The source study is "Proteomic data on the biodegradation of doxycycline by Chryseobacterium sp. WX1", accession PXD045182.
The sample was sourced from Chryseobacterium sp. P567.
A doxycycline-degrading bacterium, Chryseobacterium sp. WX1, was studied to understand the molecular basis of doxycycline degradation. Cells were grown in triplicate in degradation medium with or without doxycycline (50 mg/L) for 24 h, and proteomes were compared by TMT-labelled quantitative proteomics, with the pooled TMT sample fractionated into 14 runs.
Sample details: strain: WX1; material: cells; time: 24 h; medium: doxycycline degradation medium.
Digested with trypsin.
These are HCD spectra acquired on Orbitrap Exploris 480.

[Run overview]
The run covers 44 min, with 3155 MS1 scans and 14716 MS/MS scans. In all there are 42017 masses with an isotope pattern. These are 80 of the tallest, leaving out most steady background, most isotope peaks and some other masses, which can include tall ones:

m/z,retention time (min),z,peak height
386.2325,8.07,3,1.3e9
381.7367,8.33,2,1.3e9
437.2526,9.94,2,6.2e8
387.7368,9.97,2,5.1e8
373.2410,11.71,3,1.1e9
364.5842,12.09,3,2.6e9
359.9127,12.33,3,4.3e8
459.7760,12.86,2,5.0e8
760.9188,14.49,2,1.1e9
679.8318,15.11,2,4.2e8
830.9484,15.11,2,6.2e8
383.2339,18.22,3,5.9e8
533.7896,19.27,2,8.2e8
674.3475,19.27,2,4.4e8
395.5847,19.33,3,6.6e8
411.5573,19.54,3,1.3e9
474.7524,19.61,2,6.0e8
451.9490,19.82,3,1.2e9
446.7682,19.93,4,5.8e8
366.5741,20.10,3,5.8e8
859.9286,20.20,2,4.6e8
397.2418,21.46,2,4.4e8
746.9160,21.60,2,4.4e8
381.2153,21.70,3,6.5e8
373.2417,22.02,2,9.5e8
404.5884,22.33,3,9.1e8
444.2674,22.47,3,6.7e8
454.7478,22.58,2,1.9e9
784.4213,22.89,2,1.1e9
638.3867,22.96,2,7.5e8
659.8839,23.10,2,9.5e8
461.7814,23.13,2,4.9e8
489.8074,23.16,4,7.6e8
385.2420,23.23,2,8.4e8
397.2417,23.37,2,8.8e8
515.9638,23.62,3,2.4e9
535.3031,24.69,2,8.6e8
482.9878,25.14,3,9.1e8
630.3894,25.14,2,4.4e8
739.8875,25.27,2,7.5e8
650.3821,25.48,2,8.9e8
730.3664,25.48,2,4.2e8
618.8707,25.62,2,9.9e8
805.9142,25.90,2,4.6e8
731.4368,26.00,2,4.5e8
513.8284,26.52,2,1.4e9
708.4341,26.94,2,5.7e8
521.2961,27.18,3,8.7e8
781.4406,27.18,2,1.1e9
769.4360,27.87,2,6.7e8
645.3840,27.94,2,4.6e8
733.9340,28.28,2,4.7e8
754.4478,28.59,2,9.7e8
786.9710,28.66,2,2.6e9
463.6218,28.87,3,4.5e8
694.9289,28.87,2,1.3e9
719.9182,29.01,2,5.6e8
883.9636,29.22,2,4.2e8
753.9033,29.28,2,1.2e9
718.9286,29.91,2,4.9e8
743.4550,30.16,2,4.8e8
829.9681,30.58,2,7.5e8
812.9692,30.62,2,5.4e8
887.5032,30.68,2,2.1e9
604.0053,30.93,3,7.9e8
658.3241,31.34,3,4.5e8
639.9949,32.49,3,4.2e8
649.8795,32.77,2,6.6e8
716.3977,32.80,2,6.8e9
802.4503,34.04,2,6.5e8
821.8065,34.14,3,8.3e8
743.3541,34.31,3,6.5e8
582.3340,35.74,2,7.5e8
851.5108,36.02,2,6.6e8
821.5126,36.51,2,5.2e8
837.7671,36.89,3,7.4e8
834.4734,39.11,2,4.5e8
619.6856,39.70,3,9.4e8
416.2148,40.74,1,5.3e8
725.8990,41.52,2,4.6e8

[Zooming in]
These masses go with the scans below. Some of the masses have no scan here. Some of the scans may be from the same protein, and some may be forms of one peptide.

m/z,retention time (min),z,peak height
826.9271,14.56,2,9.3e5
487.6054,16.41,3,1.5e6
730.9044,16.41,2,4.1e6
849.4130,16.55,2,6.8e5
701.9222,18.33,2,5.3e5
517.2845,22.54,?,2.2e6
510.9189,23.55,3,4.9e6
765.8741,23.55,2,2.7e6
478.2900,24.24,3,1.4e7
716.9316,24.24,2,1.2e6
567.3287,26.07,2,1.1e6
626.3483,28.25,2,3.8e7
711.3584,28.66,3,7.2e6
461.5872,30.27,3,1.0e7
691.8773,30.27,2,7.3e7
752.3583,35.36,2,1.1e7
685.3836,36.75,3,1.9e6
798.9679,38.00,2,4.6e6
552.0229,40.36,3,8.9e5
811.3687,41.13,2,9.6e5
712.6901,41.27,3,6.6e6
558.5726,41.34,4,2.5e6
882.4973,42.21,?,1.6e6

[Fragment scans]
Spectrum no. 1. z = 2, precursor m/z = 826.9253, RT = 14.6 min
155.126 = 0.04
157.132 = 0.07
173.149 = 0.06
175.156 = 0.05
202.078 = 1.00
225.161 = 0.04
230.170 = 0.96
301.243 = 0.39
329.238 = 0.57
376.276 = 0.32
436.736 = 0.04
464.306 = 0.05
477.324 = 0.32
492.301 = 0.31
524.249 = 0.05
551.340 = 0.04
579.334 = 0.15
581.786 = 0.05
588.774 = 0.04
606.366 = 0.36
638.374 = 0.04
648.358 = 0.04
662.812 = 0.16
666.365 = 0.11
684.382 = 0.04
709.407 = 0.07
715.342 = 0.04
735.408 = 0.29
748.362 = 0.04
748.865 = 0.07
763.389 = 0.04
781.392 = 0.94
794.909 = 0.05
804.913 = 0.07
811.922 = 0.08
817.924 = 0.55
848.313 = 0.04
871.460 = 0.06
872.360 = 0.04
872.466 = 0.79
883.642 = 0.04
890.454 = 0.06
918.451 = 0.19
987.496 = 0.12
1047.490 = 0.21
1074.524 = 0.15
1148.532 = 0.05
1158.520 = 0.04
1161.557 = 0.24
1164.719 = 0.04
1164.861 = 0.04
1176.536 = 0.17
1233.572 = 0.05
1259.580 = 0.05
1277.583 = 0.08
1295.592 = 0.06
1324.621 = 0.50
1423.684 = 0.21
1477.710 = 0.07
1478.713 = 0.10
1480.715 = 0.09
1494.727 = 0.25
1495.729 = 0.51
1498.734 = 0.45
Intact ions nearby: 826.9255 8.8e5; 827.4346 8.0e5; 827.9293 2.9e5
Suggested sequence: (tmt)-VYSSDHEETK(tmt) [good, 90%]
From: Uncharacterized protein (EU348_05380, A0A411DJX1, Chryseobacterium indologenes)
What each peak is: 376.276 [y1], 477.324 [y2], 606.366 [y3], 735.408 [y4], 872.466 [y5], 436.736 [y5^2], 987.496 [y6], 1074.524 [y7], 1161.557 [y8], 1324.621 [y9], 662.812 [y9^2], 329.238 [b1], 492.301 [b2], 579.334 [b3], 666.365 [b4], 781.392 [b5], 918.451 [b6], 1047.490 [b7], 524.249 [b7^2], 1176.536 [b8], 588.774 [b8^2], 1277.583 [b9], 648.358 [b4-18], 763.389 [b5-18], 1158.520 [b8-18], 1259.580 [b9-18], 301.243 [a1], 464.306 [a2], 551.340 [a3], 638.374 [a4], 890.454 [a6], 817.924 [prec-18^2], 230.170 [cleaved tag]

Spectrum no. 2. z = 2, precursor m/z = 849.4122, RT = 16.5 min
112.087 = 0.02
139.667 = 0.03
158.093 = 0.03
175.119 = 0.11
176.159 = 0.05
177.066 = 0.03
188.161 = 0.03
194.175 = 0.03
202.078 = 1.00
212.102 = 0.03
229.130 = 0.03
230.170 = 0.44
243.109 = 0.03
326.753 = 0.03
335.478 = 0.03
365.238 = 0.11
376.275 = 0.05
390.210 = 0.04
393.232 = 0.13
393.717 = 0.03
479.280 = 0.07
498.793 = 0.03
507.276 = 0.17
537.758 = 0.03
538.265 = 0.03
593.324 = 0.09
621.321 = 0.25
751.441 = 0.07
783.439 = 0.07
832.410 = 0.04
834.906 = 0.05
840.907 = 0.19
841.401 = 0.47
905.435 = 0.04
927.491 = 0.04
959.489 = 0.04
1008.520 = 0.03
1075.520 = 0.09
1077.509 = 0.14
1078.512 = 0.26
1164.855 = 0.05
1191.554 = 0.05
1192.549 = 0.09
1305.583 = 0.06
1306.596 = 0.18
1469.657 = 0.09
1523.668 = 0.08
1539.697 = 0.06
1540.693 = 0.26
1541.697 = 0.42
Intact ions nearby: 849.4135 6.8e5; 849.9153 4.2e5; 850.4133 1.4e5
Suggested sequence: (tmt)-YNNPNNQFSGSAR [firm, 99%]
From: RHS repeat-associated core domain-containing protein (EU348_03100, A0A411DIK1, Chryseobacterium indologenes)
What each peak is: 175.119 [y1], 390.210 [y4], 1077.509 [y10], 1191.554 [y11], 1305.583 [y12], 393.232 [b1], 507.276 [b2], 621.321 [b3], 832.410 [b5], 158.093 [y1-17], 229.130 [y2-17], 365.238 [a1], 479.280 [a2], 593.324 [a3], 840.907 [prec-17^2], 112.087 [immonium R-17], 230.170 [cleaved tag]

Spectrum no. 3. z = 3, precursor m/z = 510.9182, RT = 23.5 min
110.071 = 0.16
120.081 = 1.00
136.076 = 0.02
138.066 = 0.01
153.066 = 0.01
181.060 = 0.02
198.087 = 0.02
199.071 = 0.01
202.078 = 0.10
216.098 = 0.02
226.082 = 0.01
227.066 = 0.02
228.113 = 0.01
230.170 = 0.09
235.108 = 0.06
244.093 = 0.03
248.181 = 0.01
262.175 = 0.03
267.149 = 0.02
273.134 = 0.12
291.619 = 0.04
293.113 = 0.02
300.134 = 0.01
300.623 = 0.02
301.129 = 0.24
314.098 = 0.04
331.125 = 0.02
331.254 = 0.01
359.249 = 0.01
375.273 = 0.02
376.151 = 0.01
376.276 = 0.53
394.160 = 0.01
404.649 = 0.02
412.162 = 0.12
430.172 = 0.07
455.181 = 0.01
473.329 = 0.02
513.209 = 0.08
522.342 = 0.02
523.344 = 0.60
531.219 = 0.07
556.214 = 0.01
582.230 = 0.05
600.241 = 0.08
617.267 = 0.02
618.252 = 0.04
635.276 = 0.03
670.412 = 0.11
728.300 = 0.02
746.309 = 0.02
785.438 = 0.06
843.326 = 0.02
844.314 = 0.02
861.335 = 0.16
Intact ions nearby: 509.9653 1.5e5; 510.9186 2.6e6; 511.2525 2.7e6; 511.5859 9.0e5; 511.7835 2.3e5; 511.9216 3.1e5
Suggested sequence: HYETSQDFFK(tmt) [firm, 99%]
From: Methionine--tRNA ligase (metG, A0A411DLZ0, Chryseobacterium indologenes)
What each peak is: 376.276 [y1], 523.344 [y2], 262.175 [y2^2], 670.412 [y3], 785.438 [y4], 301.129 [b2], 430.172 [b3], 531.219 [b4], 618.252 [b5], 746.309 [b6], 861.335 [b7], 359.249 [y1-17], 412.162 [b3-18], 513.209 [b4-18], 600.241 [b5-18], 300.623 [b5-18^2], 728.300 [b6-18], 843.326 [b7-18], 844.314 [b7-17], 273.134 [a2], 198.087 [int(SQ-18)], 216.098 [int(SQ)], 244.093 [int(QD)], 293.113 [int(YE)], 331.125 [int(SQD)], 376.151 [int(YET-18)], 394.160 [int(YET)], 110.071 [immonium H], 120.081 [immonium F], 136.076 [immonium Y], 230.170 [cleaved tag]

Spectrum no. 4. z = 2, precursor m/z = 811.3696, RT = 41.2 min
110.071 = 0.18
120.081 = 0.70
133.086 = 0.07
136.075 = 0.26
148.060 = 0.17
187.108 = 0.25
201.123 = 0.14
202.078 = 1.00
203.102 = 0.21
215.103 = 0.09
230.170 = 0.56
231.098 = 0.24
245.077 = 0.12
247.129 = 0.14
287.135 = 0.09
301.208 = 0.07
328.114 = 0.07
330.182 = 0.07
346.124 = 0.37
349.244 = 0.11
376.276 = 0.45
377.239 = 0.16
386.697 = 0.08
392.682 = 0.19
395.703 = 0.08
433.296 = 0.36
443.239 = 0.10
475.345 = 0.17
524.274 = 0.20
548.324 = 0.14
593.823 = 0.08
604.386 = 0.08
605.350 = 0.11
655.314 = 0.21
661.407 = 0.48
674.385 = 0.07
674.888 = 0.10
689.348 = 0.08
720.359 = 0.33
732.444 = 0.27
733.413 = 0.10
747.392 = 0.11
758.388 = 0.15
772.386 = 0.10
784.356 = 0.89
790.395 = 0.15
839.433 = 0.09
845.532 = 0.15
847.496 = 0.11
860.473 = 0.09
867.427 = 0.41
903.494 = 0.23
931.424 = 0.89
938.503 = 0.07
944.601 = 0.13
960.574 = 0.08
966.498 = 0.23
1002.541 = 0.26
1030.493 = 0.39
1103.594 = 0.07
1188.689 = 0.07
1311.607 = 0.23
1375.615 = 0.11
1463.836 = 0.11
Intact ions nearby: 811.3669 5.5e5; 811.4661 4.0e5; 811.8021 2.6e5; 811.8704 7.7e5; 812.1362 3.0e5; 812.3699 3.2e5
Suggested sequence: (tmt)-FM(ox)MEFVTEDVE [firm, 98%]
From: DUF3341 domain-containing protein (EG352_15720, A0A1Z3W6S6, Chryseobacterium indologenes)
What each peak is: 148.060 [y1], 247.129 [y2], 377.239 [b1], 524.274 [b2], 655.314 [b3], 784.356 [b4], 931.424 [b5], 1030.493 [b6], 1375.615 [b9], 720.359 [b4-64], 867.427 [b5-64], 966.498 [b6-64], 1311.607 [b9-64], 349.244 [a1], 328.114 [int(TED-18)], 346.124 [int(TED)], 120.081 [immonium F], 230.170 [cleaved tag]

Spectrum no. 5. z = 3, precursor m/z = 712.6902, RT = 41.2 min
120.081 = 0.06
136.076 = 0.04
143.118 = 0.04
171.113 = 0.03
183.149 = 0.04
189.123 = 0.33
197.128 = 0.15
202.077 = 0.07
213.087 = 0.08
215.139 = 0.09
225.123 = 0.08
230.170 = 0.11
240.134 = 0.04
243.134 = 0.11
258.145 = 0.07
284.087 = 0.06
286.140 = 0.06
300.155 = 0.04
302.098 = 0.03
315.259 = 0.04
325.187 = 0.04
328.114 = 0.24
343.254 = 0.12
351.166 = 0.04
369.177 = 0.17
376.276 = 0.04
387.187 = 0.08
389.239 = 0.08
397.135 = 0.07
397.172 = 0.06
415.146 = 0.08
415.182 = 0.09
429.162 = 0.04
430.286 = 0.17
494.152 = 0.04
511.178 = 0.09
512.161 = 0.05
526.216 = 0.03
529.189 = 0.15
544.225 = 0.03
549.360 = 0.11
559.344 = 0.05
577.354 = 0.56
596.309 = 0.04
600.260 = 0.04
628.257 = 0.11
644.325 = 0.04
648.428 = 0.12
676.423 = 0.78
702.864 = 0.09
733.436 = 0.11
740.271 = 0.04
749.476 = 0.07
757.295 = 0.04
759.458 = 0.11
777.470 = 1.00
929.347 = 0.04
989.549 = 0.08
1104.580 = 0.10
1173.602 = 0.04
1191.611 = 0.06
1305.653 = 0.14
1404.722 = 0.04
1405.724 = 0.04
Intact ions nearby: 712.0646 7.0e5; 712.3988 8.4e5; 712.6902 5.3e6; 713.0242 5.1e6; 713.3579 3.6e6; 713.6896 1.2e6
Suggested sequence: (tmt)-LSFVTPDDSNVEN(deam)GIEIG [good, 90%]
From: Methionine--tRNA ligase (metG, A0A411DLZ0, Chryseobacterium indologenes)
What each peak is: 189.123 [y2], 343.254 [b1], 430.286 [b2], 577.354 [b3], 676.423 [b4], 777.470 [b5], 989.549 [b7], 1104.580 [b8], 1191.611 [b9], 1305.653 [b10], 1404.722 [b11], 171.113 [y2-18], 300.155 [y3-18], 559.344 [b3-18], 759.458 [b5-18], 1173.602 [b9-18], 315.259 [a1], 549.360 [a3], 648.428 [a4], 749.476 [a5], 213.087 [int(PD)], 215.139 [int(IE-28)], 225.123 [int(IE-18)], 243.134 [int(IE)], 284.087 [int(EN(deam)G-18)], 286.140 [int(N(deam)GI)], 302.098 [int(EN(deam)G)], 328.114 [int(PDD)], 415.146 [int(PDDS)], 415.182 [int(EN(deam)GI)], 429.162 [int(TPDD)], 529.189 [int(PDDSN)], 628.257 [int(PDDSNV)], 120.081 [immonium F], 230.170 [cleaved tag], 1405.724 [b11 M+1]

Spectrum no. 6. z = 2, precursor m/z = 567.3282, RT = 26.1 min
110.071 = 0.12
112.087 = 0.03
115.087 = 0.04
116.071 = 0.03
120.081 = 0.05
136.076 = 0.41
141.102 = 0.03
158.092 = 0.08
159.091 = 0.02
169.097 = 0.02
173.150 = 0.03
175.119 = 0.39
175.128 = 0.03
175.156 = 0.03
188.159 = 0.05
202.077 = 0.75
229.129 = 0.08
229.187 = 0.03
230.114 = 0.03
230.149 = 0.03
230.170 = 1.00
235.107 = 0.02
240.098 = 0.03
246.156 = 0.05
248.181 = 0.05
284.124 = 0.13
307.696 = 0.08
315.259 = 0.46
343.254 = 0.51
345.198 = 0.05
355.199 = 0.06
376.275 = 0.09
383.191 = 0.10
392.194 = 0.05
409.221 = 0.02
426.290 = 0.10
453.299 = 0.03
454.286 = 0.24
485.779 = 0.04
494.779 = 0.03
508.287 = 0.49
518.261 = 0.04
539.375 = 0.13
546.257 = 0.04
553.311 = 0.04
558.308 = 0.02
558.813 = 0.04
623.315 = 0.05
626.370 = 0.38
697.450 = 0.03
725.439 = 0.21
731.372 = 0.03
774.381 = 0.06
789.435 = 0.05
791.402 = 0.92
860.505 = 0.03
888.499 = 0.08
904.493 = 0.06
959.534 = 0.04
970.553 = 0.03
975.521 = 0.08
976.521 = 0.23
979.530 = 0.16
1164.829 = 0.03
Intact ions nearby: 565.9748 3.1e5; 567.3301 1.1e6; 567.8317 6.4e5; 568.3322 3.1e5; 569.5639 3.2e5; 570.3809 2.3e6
Suggested sequence: (tmt)-IPADVYAR [firm, 99%]
From: Methionine--tRNA ligase (metG, A0A411DLZ0, Chryseobacterium indologenes)
What each peak is: 175.119 [y1], 246.156 [y2], 409.221 [y3], 508.287 [y4], 623.315 [y5], 791.402 [y7], 343.254 [b1], 626.370 [b4], 725.439 [b5], 888.499 [b6], 959.534 [b7], 158.092 [y1-17], 229.129 [y2-17], 392.194 [y3-17], 774.381 [y7-17], 315.259 [a1], 860.505 [a6], 558.813 [prec-17^2], 141.102 [int(PA-28)], 169.097 [int(PA)], 235.107 [int(YA)], 284.124 [int(PAD)], 383.191 [int(PADV)], 546.257 [int(PADVY)], 112.087 [immonium R-17], 136.076 [immonium Y], 230.170 [cleaved tag]

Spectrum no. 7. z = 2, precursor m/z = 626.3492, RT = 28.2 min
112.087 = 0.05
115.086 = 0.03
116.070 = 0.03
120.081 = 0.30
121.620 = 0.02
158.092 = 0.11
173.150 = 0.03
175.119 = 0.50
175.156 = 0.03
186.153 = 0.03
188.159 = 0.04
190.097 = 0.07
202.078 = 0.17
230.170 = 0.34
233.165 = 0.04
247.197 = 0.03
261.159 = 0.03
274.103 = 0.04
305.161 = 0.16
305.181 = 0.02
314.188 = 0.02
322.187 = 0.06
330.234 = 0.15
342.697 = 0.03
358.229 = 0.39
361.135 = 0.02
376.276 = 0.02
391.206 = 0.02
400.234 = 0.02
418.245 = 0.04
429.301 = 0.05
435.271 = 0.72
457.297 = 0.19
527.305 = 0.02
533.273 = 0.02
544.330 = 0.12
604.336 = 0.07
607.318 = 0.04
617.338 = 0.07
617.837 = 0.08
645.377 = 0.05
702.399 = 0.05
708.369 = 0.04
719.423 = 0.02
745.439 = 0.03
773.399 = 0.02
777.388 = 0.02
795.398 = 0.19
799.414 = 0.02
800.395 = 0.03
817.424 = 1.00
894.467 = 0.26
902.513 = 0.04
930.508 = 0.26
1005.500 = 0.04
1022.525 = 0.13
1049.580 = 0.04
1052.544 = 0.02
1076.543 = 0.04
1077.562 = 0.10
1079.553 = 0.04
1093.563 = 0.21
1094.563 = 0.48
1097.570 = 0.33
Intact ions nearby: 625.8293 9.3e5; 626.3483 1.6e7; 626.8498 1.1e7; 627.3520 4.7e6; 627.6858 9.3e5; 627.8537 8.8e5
Suggested sequence: (tmt)-QVSTGDLFR [firm, 99%]
From: Adenylate kinase (adk, A0A411DQV6, Chryseobacterium indologenes)
What each peak is: 175.119 [y1], 322.187 [y2], 435.271 [y3], 607.318 [y5], 708.369 [y6], 795.398 [y7], 894.467 [y8], 358.229 [b1], 457.297 [b2], 544.330 [b3], 645.377 [b4], 702.399 [b5], 817.424 [b6], 930.508 [b7], 158.092 [y1-17], 305.161 [y2-17], 418.245 [y3-17], 533.273 [y4-17], 777.388 [y7-18], 527.305 [b3-17], 799.414 [b6-18], 800.395 [b6-17], 330.234 [a1], 429.301 [a2], 902.513 [a7], 617.338 [prec-18^2], 617.837 [prec-17^2], 233.165 [int(LF-28)], 261.159 [int(LF)], 274.103 [int(TGD)], 361.135 [int(STGD)], 112.087 [immonium R-17], 120.081 [immonium F], 230.170 [cleaved tag]

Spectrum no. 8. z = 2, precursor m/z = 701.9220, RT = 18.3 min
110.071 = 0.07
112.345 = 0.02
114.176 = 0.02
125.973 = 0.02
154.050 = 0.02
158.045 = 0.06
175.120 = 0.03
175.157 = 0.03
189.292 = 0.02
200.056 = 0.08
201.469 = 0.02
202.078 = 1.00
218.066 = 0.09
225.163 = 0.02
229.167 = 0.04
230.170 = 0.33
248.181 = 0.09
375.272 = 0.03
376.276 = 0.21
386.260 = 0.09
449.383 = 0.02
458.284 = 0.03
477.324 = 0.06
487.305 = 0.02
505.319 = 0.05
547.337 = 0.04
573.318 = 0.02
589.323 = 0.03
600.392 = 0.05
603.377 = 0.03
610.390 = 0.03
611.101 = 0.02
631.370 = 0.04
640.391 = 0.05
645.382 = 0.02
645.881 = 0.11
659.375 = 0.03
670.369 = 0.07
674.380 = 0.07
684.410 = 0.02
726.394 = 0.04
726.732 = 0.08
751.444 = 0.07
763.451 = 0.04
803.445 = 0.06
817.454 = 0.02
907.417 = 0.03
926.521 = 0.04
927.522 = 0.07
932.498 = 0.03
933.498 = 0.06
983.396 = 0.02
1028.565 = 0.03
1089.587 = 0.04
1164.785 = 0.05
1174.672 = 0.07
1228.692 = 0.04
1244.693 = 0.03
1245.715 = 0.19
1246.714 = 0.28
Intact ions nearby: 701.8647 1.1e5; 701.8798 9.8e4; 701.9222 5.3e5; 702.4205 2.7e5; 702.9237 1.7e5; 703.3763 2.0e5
Suggested sequence: IK(tmt)EYYTK(tmt) [good, 90%]
From: Adenylate kinase (adk, A0A411DQV6, Chryseobacterium indologenes)
What each peak is: 376.276 [y1], 477.324 [y2], 640.391 [y3], 803.445 [y4], 932.498 [y5], 645.382 [y6^2], 600.392 [b3], 763.451 [b4], 926.521 [b5], 230.170 [cleaved tag]

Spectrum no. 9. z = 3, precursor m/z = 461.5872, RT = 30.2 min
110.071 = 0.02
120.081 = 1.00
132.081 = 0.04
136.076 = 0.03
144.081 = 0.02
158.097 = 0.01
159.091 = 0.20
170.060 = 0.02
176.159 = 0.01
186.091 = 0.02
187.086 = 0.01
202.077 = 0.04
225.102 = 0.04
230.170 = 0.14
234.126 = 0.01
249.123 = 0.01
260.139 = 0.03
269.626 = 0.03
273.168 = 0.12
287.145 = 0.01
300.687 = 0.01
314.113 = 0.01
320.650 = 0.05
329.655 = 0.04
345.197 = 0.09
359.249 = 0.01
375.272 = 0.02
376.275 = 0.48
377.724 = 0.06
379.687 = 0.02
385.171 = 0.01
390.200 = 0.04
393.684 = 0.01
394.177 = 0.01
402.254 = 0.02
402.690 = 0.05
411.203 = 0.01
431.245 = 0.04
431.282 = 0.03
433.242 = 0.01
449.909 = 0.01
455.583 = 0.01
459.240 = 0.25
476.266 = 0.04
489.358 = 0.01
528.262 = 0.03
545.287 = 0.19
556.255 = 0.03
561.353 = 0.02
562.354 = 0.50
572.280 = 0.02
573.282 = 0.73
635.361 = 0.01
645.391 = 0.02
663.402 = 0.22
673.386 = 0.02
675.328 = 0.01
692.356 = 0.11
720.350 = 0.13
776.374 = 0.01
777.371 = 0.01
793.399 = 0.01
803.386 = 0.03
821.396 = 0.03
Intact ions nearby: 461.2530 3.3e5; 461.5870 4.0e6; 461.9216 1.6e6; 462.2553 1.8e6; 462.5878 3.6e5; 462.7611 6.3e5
Suggested sequence: (tmt)-DNNFTWK(tmt) [firm, 99%]
From: Methionine--tRNA ligase (metG, A0A411DLZ0, Chryseobacterium indologenes)
What each peak is: 376.275 [y1], 562.354 [y2], 663.402 [y3], 345.197 [b1], 459.240 [b2], 573.282 [b3], 720.350 [b4], 821.396 [b5], 359.249 [y1-17], 273.168 [y2-17^2], 645.391 [y3-18], 556.255 [b3-17], 803.386 [b5-18], 431.245 [a2], 545.287 [a3], 692.356 [a4], 793.399 [a5], 455.583 [prec-18^3], 249.123 [int(FT)], 120.081 [immonium F], 159.091 [immonium W], 230.170 [cleaved tag]

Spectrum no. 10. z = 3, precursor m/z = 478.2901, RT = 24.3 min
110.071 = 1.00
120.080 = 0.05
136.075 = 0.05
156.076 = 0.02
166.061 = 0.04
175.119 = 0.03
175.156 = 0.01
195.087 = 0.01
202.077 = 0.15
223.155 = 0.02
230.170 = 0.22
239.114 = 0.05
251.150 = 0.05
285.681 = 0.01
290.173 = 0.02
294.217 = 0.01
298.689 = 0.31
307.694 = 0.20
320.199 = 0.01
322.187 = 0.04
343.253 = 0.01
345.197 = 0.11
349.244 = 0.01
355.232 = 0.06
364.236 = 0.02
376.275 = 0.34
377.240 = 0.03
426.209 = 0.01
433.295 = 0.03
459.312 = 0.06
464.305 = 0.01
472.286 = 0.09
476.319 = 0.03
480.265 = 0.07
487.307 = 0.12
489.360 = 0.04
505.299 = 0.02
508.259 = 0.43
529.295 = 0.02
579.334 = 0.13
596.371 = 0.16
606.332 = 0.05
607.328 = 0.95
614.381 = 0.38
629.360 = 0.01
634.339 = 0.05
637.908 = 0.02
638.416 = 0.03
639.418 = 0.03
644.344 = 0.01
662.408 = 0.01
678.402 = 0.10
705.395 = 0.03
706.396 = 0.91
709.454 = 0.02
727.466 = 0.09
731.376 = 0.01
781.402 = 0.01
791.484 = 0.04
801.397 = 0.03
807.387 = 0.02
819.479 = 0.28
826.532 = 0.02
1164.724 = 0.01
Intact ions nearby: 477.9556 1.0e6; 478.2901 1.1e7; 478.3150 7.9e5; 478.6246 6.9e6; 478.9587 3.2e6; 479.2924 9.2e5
Suggested sequence: (tmt)-DYVVIHTK(tmt) [firm, 99%]
From: Response regulator transcription factor (EU348_08200, A0A411DLB1, Chryseobacterium indologenes)
What each peak is: 376.275 [y1], 614.381 [y3], 307.694 [y3^2], 727.466 [y4], 364.236 [y4^2], 826.532 [y5], 345.197 [b1], 508.259 [b2], 607.328 [b3], 706.396 [b4], 819.479 [b5], 529.295 [b7^2], 459.312 [y2-18], 596.371 [y3-18], 298.689 [y3-18^2], 709.454 [y4-18], 355.232 [y4-18^2], 480.265 [a2], 579.334 [a3], 678.402 [a4], 791.484 [a5], 472.286 [prec-18^3], 223.155 [int(IH-28)], 239.114 [int(HT)], 251.150 [int(IH)], 110.071 [immonium H], 136.075 [immonium Y], 230.170 [cleaved tag]

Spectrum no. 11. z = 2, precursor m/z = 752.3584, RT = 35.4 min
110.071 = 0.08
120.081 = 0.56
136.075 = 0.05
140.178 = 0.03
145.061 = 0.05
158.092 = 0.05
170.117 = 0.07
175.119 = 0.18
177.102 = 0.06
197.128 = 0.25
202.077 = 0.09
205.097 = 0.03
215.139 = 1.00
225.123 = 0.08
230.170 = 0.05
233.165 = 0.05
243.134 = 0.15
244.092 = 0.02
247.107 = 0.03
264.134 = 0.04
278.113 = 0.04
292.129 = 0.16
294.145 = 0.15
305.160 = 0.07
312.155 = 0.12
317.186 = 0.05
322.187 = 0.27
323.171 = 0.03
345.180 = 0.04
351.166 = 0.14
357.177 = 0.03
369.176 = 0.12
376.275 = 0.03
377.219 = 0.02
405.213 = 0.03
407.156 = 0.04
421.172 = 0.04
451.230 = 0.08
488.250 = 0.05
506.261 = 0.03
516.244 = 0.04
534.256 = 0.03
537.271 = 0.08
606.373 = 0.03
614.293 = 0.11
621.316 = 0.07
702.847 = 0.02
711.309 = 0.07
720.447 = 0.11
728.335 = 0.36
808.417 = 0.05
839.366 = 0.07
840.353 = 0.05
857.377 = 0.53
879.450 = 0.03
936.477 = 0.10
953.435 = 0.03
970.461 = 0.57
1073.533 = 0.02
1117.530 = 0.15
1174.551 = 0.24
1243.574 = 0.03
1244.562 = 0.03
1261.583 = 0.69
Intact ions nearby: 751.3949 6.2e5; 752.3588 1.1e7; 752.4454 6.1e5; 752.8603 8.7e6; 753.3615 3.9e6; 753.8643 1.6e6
Suggested sequence: EISGFLENYEFR [firm, 99%]
From: Methionine--tRNA ligase (metG, A0A411DLZ0, Chryseobacterium indologenes)
What each peak is: 175.119 [y1], 322.187 [y2], 451.230 [y3], 614.293 [y4], 728.335 [y5], 857.377 [y6], 970.461 [y7], 1117.530 [y8], 1174.551 [y9], 1261.583 [y10], 243.134 [b2], 534.256 [b5], 158.092 [y1-17], 305.160 [y2-17], 711.309 [y5-17], 839.366 [y6-18], 840.353 [y6-17], 953.435 [y7-17], 1243.574 [y10-18], 1244.562 [y10-17], 225.123 [b2-18], 312.155 [b3-18], 369.176 [b4-18], 516.244 [b5-18], 215.139 [a2], 506.261 [a5], 145.061 [int(SG)], 177.102 [int(GF-28)], 205.097 [int(GF)], 244.092 [int(EN)], 278.113 [int(NY)], 292.129 [int(SGF)], 357.177 [int(LEN)], 405.213 [int(ISGF)], 407.156 [int(ENY)], 120.081 [immonium F], 136.075 [immonium Y]

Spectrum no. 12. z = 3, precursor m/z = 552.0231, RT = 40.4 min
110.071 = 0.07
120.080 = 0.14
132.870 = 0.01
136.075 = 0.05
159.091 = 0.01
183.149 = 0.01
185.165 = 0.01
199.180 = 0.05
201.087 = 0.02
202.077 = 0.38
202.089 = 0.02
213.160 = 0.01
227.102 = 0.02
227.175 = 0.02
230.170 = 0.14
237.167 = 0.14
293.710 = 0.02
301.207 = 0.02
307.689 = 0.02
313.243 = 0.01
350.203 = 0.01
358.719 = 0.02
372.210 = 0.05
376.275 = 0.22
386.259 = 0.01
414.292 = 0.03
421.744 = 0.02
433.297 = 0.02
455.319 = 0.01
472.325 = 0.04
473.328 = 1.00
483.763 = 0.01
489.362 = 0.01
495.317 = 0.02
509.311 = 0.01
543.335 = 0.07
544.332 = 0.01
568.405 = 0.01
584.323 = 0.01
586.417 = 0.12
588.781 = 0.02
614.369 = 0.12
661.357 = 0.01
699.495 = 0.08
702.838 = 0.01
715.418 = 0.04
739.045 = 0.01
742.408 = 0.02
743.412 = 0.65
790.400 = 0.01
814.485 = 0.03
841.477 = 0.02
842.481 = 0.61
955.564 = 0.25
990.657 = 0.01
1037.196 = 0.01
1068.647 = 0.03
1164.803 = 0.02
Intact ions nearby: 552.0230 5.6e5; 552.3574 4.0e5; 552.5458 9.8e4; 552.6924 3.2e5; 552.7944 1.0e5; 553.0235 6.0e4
Suggested sequence: (tmt)-AVE(me)AEVIILPK(tmt) [tentative, 60%]
From: Carboxypeptidase Q (AOB46_00225, A0A0N1KT01, Chryseobacterium indologenes), if the peptide is right
What each peak is: 376.275 [y1], 473.328 [y2], 237.167 [y2^2], 586.417 [y3], 293.710 [y3^2], 699.495 [y4], 301.207 [b1], 543.335 [b3], 614.369 [b4], 743.412 [b5], 842.481 [b6], 955.564 [b7], 1068.647 [b8], 455.319 [y2-18], 568.405 [y3-18], 715.418 [a5], 814.485 [a6], 185.165 [int(VI-28)], 199.180 [int(II-28)], 201.087 [int(AE)], 213.160 [int(VI)], 227.175 [int(II)], 230.170 [cleaved tag]

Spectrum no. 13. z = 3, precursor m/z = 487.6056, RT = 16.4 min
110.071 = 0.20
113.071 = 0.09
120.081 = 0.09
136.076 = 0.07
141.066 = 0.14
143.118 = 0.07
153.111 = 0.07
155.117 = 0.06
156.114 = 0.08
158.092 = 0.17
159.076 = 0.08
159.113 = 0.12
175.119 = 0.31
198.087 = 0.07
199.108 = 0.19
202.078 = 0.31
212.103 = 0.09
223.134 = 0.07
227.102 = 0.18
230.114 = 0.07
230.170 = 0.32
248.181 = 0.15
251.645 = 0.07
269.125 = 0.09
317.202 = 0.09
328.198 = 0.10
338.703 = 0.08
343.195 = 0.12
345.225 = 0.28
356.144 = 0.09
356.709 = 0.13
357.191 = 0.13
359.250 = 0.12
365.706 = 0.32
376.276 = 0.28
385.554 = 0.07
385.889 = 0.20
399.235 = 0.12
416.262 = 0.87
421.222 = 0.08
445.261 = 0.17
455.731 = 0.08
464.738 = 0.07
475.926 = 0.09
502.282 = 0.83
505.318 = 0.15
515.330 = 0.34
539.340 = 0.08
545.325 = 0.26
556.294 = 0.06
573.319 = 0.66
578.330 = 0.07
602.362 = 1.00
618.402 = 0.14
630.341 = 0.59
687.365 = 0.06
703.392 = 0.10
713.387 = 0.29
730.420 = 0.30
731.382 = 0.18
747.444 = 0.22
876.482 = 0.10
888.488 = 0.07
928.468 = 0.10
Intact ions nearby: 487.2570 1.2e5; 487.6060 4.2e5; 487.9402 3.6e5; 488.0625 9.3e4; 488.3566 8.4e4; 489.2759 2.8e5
Suggested sequence: (tmt)-SQGAGTQSVAGIR [firm, 99%]
From: Uncharacterized protein (AOB46_01865, A0A0N0ZZV2, Chryseobacterium indologenes)
What each peak is: 175.119 [y1], 345.225 [y3], 416.262 [y4], 515.330 [y5], 602.362 [y6], 730.420 [y7], 888.488 [y9], 317.202 [b1], 445.261 [b2], 502.282 [b3], 573.319 [b4], 630.341 [b5], 731.382 [b6], 158.092 [y1-17], 328.198 [y3-17], 399.235 [y4-17], 356.709 [y7-18^2], 556.294 [b4-17], 928.468 [b8-18], 545.325 [a4], 703.392 [a6], 141.066 [int(GT-18)], 159.076 [int(GT)], 212.103 [int(TQ-18)], 230.114 [int(TQ)], 230.170 [cleaved tag]

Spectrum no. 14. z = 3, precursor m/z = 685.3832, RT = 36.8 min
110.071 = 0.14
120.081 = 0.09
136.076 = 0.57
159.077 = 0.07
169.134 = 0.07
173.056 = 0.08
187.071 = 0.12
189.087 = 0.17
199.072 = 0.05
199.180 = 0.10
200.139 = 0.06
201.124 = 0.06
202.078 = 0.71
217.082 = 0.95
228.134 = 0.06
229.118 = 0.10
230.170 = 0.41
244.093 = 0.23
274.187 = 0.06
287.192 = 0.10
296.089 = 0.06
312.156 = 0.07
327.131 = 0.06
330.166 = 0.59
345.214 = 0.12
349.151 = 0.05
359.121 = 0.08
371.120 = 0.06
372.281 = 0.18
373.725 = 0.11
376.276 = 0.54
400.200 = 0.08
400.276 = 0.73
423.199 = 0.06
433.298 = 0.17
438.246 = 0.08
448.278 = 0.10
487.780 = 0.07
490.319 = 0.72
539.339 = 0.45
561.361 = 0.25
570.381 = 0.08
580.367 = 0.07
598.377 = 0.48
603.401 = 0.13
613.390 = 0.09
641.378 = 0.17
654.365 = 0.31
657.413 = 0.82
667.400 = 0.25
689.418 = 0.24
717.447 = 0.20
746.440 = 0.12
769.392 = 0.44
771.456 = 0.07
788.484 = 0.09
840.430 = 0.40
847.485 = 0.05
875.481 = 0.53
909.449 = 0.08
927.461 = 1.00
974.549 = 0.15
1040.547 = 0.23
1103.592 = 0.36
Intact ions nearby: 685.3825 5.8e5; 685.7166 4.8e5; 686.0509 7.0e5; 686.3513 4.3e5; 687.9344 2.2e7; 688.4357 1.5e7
Suggested sequence: (tmt)-FALQGEVEYANLGGK(tmt) [firm, 99%]
From: PorT family protein (EU348_02505, A0A411DII0, Chryseobacterium indologenes)
What each peak is: 376.276 [y1], 433.298 [y2], 490.319 [y3], 603.401 [y4], 717.447 [y5], 788.484 [y6], 448.278 [b2], 561.361 [b3], 689.418 [b4], 746.440 [b5], 875.481 [b6], 974.549 [b7], 1103.592 [b8], 771.456 [y6-17], 847.485 [a6], 228.134 [int(LGG)], 349.151 [int(YAN)], 120.081 [immonium F], 136.076 [immonium Y], 230.170 [cleaved tag]

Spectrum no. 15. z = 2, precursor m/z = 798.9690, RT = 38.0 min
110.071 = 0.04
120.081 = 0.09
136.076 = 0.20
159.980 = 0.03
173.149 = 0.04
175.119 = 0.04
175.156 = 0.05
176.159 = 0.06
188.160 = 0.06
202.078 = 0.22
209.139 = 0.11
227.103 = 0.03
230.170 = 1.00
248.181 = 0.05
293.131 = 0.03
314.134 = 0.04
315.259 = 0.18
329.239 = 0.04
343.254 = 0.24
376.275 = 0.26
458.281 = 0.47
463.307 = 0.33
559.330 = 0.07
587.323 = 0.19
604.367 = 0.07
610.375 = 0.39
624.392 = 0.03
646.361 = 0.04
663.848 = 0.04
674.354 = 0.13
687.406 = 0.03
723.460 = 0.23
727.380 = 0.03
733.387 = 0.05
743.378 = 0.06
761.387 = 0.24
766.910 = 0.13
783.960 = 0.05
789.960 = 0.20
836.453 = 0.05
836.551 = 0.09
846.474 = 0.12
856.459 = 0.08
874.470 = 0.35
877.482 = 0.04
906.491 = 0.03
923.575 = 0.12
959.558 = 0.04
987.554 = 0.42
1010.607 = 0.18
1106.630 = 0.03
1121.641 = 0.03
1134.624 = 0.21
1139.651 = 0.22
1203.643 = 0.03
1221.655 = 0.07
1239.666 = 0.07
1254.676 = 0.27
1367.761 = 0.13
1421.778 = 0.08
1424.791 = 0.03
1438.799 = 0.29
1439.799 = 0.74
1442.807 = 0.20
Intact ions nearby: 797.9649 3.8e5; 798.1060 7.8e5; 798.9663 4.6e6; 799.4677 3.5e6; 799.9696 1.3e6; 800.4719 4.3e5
Suggested sequence: (tmt)-IN(deam)ESSLLFSK(tmt) [firm, 99%]
From: Methionine--tRNA ligase (metG, A0A411DLZ0, Chryseobacterium indologenes)
What each peak is: 376.275 [y1], 463.307 [y2], 610.375 [y3], 723.460 [y4], 836.551 [y5], 923.575 [y6], 1010.607 [y7], 1139.651 [y8], 1254.676 [y9], 343.254 [b1], 458.281 [b2], 587.323 [b3], 674.354 [b4], 761.387 [b5], 874.470 [b6], 987.554 [b7], 1134.624 [b8], 1221.655 [b9], 1121.641 [y8-18], 743.378 [b5-18], 856.459 [b6-18], 1203.643 [b9-18], 315.259 [a1], 559.330 [a3], 646.361 [a4], 733.387 [a5], 846.474 [a6], 959.558 [a7], 1106.630 [a8], 789.960 [prec-18^2], 120.081 [immonium F], 230.170 [cleaved tag]

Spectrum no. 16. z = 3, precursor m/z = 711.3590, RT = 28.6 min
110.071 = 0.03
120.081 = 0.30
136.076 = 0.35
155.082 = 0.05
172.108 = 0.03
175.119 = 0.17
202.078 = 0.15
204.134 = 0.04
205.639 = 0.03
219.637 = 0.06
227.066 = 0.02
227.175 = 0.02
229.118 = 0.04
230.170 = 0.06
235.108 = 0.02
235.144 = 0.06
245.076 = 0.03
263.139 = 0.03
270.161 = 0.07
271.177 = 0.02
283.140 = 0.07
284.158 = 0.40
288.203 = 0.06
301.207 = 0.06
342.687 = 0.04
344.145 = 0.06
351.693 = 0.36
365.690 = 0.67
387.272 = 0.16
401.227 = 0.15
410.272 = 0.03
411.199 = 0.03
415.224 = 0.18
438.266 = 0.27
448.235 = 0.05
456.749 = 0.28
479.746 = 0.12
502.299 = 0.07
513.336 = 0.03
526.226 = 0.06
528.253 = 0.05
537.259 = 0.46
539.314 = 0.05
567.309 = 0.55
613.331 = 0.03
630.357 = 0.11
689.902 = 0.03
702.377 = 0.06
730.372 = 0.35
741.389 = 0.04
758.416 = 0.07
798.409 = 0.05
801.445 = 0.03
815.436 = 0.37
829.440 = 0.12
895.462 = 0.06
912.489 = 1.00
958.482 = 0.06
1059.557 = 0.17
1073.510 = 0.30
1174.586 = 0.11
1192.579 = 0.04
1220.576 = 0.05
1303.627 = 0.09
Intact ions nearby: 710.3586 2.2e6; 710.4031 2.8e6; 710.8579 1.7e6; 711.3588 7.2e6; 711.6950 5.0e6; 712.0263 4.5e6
Suggested sequence: (tmt)-AHEYVEDFPGQQDVLR [firm, 99%]
From: Methionine--tRNA ligase (metG, A0A411DLZ0, Chryseobacterium indologenes)
What each peak is: 175.119 [y1], 288.203 [y2], 387.272 [y3], 502.299 [y4], 630.357 [y5], 758.416 [y6], 815.436 [y7], 912.489 [y8], 456.749 [y8^2], 1059.557 [y9], 1174.586 [y10], 1303.627 [y11], 301.207 [b1], 438.266 [b2], 219.637 [b2^2], 567.309 [b3], 284.158 [b3^2], 730.372 [b4], 365.690 [b4^2], 829.440 [b5], 415.224 [b5^2], 958.482 [b6], 479.746 [b6^2], 1073.510 [b7], 537.259 [b7^2], 1220.576 [b8], 271.177 [y2-17], 613.331 [y5-17], 741.389 [y6-17], 798.409 [y7-17], 895.462 [y8-17], 448.235 [y8-17^2], 528.253 [b7-18^2], 410.272 [a2], 539.314 [a3], 702.377 [a4], 801.445 [a5], 1192.579 [a8], 155.082 [int(PG)], 227.066 [int(ED-18)], 229.118 [int(VE)], 235.144 [int(YV-28)], 245.076 [int(ED)], 263.139 [int(YV)], 283.140 [int(PGQ)], 344.145 [int(VED)], 411.199 [int(PGQQ)], 526.226 [int(PGQQD)], 110.071 [immonium H], 120.081 [immonium F], 136.076 [immonium Y], 230.170 [cleaved tag]

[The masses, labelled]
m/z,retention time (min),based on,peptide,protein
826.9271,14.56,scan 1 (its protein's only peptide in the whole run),(tmt)-VYSSDHEETK(tmt),Uncharacterized protein (A0A411DJX1) (rests on one peptide)
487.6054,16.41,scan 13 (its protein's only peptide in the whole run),(tmt)-SQGAGTQSVAGIR,Uncharacterized protein (A0A0N0ZZV2) (rests on one peptide)
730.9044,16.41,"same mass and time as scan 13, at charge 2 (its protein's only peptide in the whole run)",(tmt)-SQGAGTQSVAGIR,Uncharacterized protein (A0A0N0ZZV2) (rests on one peptide)
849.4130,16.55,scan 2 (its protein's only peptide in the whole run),(tmt)-YNNPNNQFSGSAR,RHS repeat-associated core domain-containing protein (A0A411DIK1) (rests on one peptide)
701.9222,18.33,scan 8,IK(tmt)EYYTK(tmt),adk
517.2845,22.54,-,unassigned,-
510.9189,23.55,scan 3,HYETSQDFFK(tmt),metG
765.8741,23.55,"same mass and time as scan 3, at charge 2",HYETSQDFFK(tmt),metG
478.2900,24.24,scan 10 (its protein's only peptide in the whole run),(tmt)-DYVVIHTK(tmt),Response regulator transcription factor (A0A411DLB1) (rests on one peptide)
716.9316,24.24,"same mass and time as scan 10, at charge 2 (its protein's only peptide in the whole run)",(tmt)-DYVVIHTK(tmt),Response regulator transcription factor (A0A411DLB1) (rests on one peptide)
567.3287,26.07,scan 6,(tmt)-IPADVYAR,metG
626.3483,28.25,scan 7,(tmt)-QVSTGDLFR,adk
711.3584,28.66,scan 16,(tmt)-AHEYVEDFPGQQDVLR,metG
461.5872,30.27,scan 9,(tmt)-DNNFTWK(tmt),metG
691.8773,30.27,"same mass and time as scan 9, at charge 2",(tmt)-DNNFTWK(tmt),metG
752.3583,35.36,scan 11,EISGFLENYEFR,metG
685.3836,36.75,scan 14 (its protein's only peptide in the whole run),(tmt)-FALQGEVEYANLGGK(tmt),PorT family protein (A0A411DII0) (rests on one peptide)
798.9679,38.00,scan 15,(tmt)-IN(deam)ESSLLFSK(tmt),metG
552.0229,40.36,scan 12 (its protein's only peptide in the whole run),(tmt)-AVE(me)AEVIILPK(tmt) (uncertain),"Carboxypeptidase Q (A0A0N1KT01), if the peptide is right (rests on one peptide)"
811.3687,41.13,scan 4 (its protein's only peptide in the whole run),(tmt)-FM(ox)MEFVTEDVE,DUF3341 domain-containing protein (A0A1Z3W6S6) (rests on one peptide)
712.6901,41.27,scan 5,(tmt)-LSFVTPDDSNVEN(deam)GIEIG,metG
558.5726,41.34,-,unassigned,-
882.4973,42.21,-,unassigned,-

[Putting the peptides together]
- Scans 3, 5, 6, 9, 11, 15 and 16: 7 peptides of Methionine--tRNA ligase (metG, A0A411DLZ0, Chryseobacterium indologenes). These scans cover residues 28-35, 101-110, 344-359, 371-377, 429-440, 529-538 and 661-678 of its 678 residues.
- Scans 7 and 8: 2 peptides of Adenylate kinase (adk, A0A411DQV6, Chryseobacterium indologenes). These scans cover residues 29-37 and 148-154 of its 192 residues.